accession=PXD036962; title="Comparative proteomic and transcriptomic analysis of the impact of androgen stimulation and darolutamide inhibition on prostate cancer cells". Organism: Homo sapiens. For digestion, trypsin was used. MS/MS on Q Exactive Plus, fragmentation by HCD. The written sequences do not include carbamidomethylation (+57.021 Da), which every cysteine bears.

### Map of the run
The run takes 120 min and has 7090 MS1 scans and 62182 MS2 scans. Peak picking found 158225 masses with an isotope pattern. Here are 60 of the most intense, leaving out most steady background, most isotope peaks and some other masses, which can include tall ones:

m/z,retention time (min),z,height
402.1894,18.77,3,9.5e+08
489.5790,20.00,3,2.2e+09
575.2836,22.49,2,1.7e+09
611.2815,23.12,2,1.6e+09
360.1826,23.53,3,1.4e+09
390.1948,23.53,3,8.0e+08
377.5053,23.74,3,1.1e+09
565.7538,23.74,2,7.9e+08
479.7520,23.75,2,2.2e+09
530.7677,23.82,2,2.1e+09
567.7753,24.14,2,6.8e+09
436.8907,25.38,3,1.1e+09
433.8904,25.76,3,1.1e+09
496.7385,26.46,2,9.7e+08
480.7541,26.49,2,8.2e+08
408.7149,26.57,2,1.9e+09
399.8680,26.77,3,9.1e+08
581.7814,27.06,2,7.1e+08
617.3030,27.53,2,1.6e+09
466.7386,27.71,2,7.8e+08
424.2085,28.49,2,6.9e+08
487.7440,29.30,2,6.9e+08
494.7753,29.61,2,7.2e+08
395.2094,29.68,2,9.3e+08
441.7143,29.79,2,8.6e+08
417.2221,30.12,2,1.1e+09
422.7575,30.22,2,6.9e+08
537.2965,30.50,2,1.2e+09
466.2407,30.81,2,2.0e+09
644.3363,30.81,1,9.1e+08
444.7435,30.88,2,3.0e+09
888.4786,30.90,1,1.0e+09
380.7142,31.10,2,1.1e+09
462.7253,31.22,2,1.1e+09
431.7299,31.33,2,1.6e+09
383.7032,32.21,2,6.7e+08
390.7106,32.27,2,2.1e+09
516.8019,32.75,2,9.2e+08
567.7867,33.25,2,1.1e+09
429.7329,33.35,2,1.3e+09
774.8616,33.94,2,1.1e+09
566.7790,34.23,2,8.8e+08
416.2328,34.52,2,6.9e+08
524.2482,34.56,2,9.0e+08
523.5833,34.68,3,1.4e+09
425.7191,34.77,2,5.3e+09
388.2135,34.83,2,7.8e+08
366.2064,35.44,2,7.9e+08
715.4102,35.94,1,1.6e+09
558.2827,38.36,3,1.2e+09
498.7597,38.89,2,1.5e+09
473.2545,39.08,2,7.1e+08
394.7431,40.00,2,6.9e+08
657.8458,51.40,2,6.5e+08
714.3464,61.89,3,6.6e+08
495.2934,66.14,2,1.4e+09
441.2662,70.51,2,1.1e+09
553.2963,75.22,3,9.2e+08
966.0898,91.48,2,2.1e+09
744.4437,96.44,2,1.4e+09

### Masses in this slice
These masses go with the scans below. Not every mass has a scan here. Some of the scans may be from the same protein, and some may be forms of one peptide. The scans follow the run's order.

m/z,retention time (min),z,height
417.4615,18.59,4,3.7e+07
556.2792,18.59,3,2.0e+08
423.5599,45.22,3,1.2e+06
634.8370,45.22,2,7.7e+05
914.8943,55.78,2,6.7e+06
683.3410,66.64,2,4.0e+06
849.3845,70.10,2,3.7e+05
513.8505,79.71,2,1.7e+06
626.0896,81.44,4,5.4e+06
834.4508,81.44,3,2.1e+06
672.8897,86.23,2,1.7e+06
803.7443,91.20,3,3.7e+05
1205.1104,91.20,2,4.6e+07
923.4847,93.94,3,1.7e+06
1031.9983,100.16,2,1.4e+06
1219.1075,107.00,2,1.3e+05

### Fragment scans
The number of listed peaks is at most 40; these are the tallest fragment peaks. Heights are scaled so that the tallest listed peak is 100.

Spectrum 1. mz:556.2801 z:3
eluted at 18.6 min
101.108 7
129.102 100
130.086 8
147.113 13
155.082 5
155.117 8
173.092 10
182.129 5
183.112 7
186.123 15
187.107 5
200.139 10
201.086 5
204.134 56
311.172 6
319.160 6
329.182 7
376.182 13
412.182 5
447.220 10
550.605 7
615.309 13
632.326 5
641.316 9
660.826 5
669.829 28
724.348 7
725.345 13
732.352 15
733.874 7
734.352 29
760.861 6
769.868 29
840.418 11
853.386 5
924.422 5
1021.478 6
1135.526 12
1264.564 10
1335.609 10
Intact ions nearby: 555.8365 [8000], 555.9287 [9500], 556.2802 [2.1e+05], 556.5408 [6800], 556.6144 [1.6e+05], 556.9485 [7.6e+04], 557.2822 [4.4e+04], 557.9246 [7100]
Leading candidate: KAEGGGGGGRPGAPAAGDGK
Confidence in the match: 99%
Alternatives: none
Peak identities: y1-H2O+ = 129.102; y2+ = 204.134; y19++ = 769.868; y18++ = 734.352; y17++ = 669.829; y2-H2O+ = 186.123; b18++ = 732.352; y7+ = 615.309; y1+ = 147.113; y4+ = 376.182; y10+ = 840.418; int. AE-CO = 173.092; y5+ = 447.220; b2+ = 200.139; y16++ = 641.316; y1-NH3+ = 130.086; b2-NH3+ = 183.112; precursor-NH3+++ = 550.605; b3+ = 329.182; a1+ = 101.108; y3+ = 319.160; b3-H2O+ = 311.172; b19++ = 760.861; int. AE = 201.086; y2-NH3+ = 187.107; b2-H2O+ = 182.129; int. PG = 155.082; y17-H2O++ = 660.826; int. PAAGD = 412.182

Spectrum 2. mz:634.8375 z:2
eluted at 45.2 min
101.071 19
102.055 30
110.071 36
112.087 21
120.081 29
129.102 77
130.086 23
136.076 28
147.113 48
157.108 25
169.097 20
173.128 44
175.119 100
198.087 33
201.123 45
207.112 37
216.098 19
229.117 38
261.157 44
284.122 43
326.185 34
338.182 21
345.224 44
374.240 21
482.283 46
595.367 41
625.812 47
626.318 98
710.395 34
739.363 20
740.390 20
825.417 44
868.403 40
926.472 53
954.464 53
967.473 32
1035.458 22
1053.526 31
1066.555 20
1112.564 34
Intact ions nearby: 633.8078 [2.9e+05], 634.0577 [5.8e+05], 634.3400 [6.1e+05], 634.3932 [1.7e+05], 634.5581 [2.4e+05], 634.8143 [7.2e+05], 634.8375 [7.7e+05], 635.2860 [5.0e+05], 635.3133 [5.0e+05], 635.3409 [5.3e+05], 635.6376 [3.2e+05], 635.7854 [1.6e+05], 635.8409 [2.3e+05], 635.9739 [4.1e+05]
Leading candidate: RWWAASPAPAR
Confidence in the match: 85%
Alternatives: VELTLASPYM(+15.99)K as its M+1 isotope - 5%
Peak identities, assuming the first: y1+ = 175.119; precursor-NH3++ = 626.318; b8+ = 926.472; y3-NH3+ = 326.185; y10+ = 1112.564; y1-H2O+ = 157.108; imm(R-NH3) = 112.087; y8+ = 740.390

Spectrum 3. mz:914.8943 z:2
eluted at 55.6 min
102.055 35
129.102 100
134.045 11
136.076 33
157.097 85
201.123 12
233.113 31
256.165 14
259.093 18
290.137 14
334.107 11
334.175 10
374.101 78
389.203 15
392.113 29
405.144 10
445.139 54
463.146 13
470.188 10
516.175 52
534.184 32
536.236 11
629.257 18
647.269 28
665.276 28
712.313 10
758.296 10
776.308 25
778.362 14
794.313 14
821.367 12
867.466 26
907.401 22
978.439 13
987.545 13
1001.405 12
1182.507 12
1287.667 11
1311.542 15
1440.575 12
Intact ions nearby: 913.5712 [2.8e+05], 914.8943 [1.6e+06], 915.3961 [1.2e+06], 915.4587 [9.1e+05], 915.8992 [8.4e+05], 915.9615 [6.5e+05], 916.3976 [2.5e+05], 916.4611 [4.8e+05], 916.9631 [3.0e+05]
Leading candidate: EDM(+15.99)AALEKDYEEVGVD
Confidence in the match: 99%
Alternatives: none
Peak identities: int. VG-CO = 129.102; int. VG = 157.097; b3-H2O+ = 374.101; b4-H2O+ = 445.139; b5-H2O+ = 516.175; a1+ = 102.055; imm(Y) = 136.076; b5+ = 534.184; y2+ = 233.113; b3+ = 392.113; b6+ = 647.269; b7+ = 776.308; int. EE = 259.093; b6-H2O+ = 629.257; y4+ = 389.203; b11+ = 1311.542; int. AAL = 256.165; y3+ = 290.137; b4+ = 463.146; b10+ = 1182.507; b12+ = 1440.575; int. EKDY = 536.236; y1+ = 134.045; int. DM(+15.99)A = 334.107; b7-CH4SO+ = 712.313; b7-H2O+ = 758.296; int. DM(+15.99)AA = 405.144; b5-CH4SO+ = 470.188

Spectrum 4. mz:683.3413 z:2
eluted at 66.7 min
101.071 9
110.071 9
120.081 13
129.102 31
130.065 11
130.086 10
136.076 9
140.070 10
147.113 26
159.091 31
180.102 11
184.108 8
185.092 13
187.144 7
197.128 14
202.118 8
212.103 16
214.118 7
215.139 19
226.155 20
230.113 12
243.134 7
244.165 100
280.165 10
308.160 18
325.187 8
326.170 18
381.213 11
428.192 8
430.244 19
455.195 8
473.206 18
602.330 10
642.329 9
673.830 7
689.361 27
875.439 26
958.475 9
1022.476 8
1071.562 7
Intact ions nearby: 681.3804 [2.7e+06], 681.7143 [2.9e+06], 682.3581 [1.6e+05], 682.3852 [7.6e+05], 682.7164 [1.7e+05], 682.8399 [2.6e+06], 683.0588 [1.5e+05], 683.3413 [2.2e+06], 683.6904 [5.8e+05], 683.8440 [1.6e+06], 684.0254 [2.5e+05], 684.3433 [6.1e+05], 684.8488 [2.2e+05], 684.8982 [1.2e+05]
Leading candidate: ELELEEELYAK
Confidence in the match: 75%
Alternatives: anything else - 25%
Peak identities: y1-H2O+ = 129.102; y1+ = 147.113; a2+ = 215.139; y3+ = 381.213; y1-NH3+ = 130.086; imm(Y) = 136.076; b2+ = 243.134

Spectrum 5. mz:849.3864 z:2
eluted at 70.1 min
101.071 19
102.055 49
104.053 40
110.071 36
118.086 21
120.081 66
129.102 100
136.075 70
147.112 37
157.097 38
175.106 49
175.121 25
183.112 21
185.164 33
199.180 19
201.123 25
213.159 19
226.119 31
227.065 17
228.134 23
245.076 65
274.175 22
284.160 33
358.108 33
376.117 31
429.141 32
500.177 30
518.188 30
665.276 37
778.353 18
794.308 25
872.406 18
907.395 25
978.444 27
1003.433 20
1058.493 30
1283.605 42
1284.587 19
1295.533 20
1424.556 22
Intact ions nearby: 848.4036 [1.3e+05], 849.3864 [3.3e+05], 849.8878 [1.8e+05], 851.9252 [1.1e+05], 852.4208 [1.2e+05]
Leading candidate: EDMAALEKDYEEVGV
Confidence in the match: 99%
Alternatives: none
Peak identities: imm(Y) = 136.075; b2+ = 245.076; a1+ = 102.055; y2+ = 175.106; imm(M) = 104.053; y2-H2O+ = 157.097; b3-H2O+ = 358.108; b4-H2O+ = 429.141; b3+ = 376.117; b5-H2O+ = 500.177; b5+ = 518.188; y3+ = 274.175; y1+ = 118.086; b11+ = 1295.533; b9+ = 1003.433; b2-H2O+ = 227.065

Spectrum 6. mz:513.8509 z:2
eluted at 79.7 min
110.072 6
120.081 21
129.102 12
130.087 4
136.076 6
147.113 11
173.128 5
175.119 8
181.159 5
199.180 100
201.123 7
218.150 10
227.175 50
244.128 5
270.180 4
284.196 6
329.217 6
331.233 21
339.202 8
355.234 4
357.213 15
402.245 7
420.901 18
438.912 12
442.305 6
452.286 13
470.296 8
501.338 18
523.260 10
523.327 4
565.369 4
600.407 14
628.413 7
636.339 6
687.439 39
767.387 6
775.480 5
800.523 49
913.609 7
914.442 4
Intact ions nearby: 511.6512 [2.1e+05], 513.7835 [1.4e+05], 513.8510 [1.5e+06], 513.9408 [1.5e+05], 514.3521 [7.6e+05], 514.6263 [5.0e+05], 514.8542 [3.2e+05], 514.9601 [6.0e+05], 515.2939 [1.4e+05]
Leading candidate: LLLSVGILAK
Confidence in the match: 99%
Alternatives: none
Peak identities: a2+ = 199.180; b2+ = 227.175; y8+ = 800.523; y7+ = 687.439; y3+ = 331.233; y5+ = 501.338; int. LSVG = 357.213; y6+ = 600.407; y1-H2O+ = 129.102; y1+ = 147.113; y2+ = 218.150; y9+ = 913.609; y2-NH3+ = 201.123; int. GIL = 284.196; int. SVG = 244.128; y1-NH3+ = 130.087; b6-H2O+ = 565.369; int. VGI = 270.180; int. GILA = 355.234

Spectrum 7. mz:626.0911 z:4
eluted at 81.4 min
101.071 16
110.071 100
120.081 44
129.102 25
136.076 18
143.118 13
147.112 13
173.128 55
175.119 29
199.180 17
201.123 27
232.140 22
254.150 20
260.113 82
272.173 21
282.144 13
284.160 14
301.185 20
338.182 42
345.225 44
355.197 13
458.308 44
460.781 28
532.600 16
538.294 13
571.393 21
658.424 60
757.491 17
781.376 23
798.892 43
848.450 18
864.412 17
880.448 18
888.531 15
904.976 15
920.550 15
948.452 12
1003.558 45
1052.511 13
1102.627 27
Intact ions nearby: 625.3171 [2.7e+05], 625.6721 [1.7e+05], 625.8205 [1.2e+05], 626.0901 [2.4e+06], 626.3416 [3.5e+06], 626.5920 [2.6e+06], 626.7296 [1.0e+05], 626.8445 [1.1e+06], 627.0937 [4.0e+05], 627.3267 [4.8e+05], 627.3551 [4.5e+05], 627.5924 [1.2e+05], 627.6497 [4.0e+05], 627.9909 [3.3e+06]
Leading candidate: QGIASVHLAAQEGHVDMVSLLLGR
Confidence in the match: 99%
Alternatives: none
Peak identities: imm(H) = 110.071; y6+ = 658.424; int. SL-CO = 173.128; y9+ = 1003.558; y3+ = 345.225; y4+ = 458.308; b16-NH3++ = 798.892; b7-H2O++ = 338.182; y1+ = 175.119; int. SL = 201.123; y10+ = 1102.627; y2+ = 232.140; y5+ = 571.393; y16++ = 848.450; y7+ = 757.491; b17-NH3++ = 864.412; a1+ = 101.071; y8+ = 888.531; b3-NH3+ = 282.144; b6-H2O+ = 538.294

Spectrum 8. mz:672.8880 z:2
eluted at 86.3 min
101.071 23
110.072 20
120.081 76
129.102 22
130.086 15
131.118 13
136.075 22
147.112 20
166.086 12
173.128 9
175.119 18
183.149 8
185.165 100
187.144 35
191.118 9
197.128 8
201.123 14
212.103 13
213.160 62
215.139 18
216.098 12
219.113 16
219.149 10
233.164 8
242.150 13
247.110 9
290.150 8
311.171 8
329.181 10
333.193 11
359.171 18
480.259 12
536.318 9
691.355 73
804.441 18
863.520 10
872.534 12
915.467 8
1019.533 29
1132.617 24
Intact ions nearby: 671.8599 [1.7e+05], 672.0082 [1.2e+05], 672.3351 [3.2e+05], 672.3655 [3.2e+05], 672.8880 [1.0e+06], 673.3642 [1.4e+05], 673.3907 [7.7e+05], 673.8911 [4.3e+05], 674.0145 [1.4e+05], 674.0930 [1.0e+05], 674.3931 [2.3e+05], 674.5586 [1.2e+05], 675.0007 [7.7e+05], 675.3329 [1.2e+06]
Leading candidate: LVLSQLPNFWK
Confidence in the match: 99%
Alternatives: none
Peak identities: a2+ = 185.165; imm(F) = 120.081; y5+ = 691.355; b2+ = 213.160; y8+ = 1019.533; y9+ = 1132.617; imm(Q) = 101.071; y1-H2O+ = 129.102; y1+ = 147.112; y6+ = 804.441; int. PNF = 359.171; y1-NH3+ = 130.086; int. LS = 201.123; int. PN = 212.103; int. QL = 242.150; y3+ = 480.259; int. SQ = 216.098; y2+ = 333.193; int. LSQ = 329.181; int. LS-CO = 173.128; int. LSQ-H2O = 311.171; y7-NH3+ = 915.467

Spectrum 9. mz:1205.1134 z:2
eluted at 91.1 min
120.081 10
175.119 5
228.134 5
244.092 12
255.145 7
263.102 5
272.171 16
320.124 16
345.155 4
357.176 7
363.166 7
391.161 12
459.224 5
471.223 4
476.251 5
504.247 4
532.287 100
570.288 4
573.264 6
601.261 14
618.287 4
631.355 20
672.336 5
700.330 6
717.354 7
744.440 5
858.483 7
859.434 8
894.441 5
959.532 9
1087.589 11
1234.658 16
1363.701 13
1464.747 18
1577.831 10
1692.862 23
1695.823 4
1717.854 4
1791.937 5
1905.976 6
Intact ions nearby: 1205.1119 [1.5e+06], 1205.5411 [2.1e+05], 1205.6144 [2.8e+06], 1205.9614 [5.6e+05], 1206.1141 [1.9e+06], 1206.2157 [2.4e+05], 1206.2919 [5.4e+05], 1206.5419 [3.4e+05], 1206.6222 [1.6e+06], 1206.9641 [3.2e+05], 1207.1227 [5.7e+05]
Leading candidate: FDGALNVDLTEFQTNLVPYPR
Confidence in the match: 99%
Alternatives: none
Peak identities: y4+ = 532.287; y14+ = 1692.862; y5+ = 631.355; y12+ = 1464.747; y2+ = 272.171; b3+ = 320.124; y10+ = 1234.658; b6-NH3+ = 601.261; y11+ = 1363.701; b4+ = 391.161; int. DGA = 244.092; y9+ = 1087.589; y13+ = 1577.831; imm(F) = 120.081; y8+ = 959.532; y2-NH3+ = 255.145; int. DGAL = 357.176; a4+ = 363.166; y7+ = 858.483; b7+ = 717.354; y16+ = 1905.976; b7-NH3+ = 700.330; int. LN = 228.134; y15+ = 1791.937; y6+ = 744.440; a5+ = 476.251; y1+ = 175.119; b2+ = 263.102; b6+ = 618.287; b5+ = 504.247

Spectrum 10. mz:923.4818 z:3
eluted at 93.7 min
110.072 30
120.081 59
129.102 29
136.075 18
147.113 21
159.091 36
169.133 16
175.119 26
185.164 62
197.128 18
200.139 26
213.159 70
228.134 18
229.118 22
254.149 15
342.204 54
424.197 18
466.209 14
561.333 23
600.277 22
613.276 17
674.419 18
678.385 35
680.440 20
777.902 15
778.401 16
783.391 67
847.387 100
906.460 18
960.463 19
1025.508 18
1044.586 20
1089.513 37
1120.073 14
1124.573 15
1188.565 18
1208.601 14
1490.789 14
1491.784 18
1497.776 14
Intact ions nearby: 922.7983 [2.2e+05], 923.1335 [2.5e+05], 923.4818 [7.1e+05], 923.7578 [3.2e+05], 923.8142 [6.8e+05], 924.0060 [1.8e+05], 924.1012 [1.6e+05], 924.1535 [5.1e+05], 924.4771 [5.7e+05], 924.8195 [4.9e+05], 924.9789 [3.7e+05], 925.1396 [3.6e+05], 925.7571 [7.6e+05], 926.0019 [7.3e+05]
Leading candidate: LVEMGPAGAQFLGPVIVEIPHFGSM(+15.99)R
Confidence in the match: 90%
Alternatives: none
Peak identities: y7+ = 847.387; b2+ = 213.159; y7-CH4SO+ = 783.391; a2+ = 185.164; imm(F) = 120.081; b3+ = 342.204; y9+ = 1089.513; imm(H) = 110.072; y1+ = 175.119; int. VE = 229.118; y8+ = 960.463; y10+ = 1188.565; int. PV = 197.128; y7++ = 424.197; y9-CH4SO+ = 1025.508; y5+ = 613.276; int. PV-CO = 169.133; y14++ isotope = 778.401; int. GPV = 254.149; y14++ = 777.902; y21++ = 1120.073; y13+ = 1497.776; y4+ = 466.209

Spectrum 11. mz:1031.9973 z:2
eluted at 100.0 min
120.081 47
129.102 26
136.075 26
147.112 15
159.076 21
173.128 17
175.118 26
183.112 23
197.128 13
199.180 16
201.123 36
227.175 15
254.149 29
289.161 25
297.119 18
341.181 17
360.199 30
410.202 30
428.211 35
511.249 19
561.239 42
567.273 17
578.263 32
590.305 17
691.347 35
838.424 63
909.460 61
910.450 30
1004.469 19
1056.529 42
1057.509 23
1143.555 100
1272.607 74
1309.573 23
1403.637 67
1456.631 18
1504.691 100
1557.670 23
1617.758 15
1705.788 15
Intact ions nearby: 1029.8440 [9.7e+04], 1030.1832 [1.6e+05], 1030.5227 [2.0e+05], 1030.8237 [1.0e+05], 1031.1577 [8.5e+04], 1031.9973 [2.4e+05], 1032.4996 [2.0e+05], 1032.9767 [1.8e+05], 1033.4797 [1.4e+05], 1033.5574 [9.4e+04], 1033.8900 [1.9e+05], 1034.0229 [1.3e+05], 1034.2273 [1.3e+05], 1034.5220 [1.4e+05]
Leading candidate: LSASSLTMESFAFLW(+31.99)AGGR
Confidence in the match: 90%
Alternatives: none
Peak identities: y13+ = 1504.691; y10+ = 1143.555; y11+ = 1272.607; y12+ = 1403.637; y7+ = 838.424; y8+ = 909.460; imm(F) = 120.081; y5-NH3+ = 561.239; y9+ = 1056.529; b2+ = 201.123; b5-H2O+ = 428.211; y6+ = 691.347; y5+ = 578.263; y4+ = 360.199; b3-H2O+ = 254.149; y1+ = 175.118; y3+ = 289.161; b2-H2O+ = 183.112; int. SA = 159.076; b4-H2O+ = 341.181; a2+ = 173.128; y14+ = 1617.758

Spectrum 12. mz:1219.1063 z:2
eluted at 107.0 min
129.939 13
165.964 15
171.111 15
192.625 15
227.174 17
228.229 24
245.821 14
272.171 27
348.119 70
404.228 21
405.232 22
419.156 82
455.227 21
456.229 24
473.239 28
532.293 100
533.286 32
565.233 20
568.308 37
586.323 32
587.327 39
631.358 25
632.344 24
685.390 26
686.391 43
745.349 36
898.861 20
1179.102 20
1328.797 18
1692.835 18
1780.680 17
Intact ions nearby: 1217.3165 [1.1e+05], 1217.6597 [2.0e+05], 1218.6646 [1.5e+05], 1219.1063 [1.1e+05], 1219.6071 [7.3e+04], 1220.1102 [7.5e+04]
Leading candidate: (+27.99)-FDGALNVDLTEFQTNLVPYPR
Confidence in the match: 40%
Alternatives: anything else - 60%
Peak identities: y4+ = 532.293; b4+ = 419.156; b3+ = 348.119; b7+ = 745.349; y2+ = 272.171; y5+ = 631.358; y14+ = 1692.835

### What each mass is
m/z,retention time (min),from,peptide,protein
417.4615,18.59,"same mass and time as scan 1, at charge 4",KAEGGGGGGRPGAPAAGDGK,HNRNPU
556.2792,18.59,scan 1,KAEGGGGGGRPGAPAAGDGK,HNRNPU
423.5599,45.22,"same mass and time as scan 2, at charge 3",RWWAASPAPAR,LEMD2
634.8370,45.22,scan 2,RWWAASPAPAR,LEMD2
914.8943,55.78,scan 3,EDM(+15.99)AALEKDYEEVGVD,TUBA1A (or a close relative)
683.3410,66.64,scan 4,ELELEEELYAK (uncertain),"PIEZO1, if the peptide is right"
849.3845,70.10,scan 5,EDMAALEKDYEEVGV,TUBA1A (or a close relative)
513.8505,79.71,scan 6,LLLSVGILAK,SLC35A1
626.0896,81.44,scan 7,QGIASVHLAAQEGHVDMVSLLLGR,ANK3
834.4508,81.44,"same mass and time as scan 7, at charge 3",QGIASVHLAAQEGHVDMVSLLLGR,ANK3
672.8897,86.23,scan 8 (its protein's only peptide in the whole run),LVLSQLPNFWK,EXOC2 (rests on one peptide)
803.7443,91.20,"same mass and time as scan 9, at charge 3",FDGALNVDLTEFQTNLVPYPR,TUBA1A (or a close relative)
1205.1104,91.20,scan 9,FDGALNVDLTEFQTNLVPYPR,TUBA1A (or a close relative)
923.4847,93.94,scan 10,LVEMGPAGAQFLGPVIVEIPHFGSM(+15.99)R,ANK3
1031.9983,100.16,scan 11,LSASSLTMESFAFLW(+31.99)AGGR,HNRNPU
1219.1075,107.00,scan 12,(+27.99)-FDGALNVDLTEFQTNLVPYPR (only a guess),"TUBA1A (or a close relative), if the peptide is right"

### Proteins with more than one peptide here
- Scans 1 and 11: 2 peptides of Heterogeneous nuclear ribonucleoprotein U (HNRNPU, Q00839). These scans cover residues 215-234 and 306-324 of its 825 residues.
- Scans 3, 5 and 9: 3 peptides of Tubulin alpha-1A chain (TUBA1A, Q71U36). These scans cover residues 244-264 and 423-438 of its 451 residues. Each could also come from a close relative. Scan 12 may belong here too.
- Scans 7 and 10: 2 peptides of Ankyrin-3 (ANK3, Q12955). These scans cover residues 663-686 and 1046-1071 of its 4377 residues.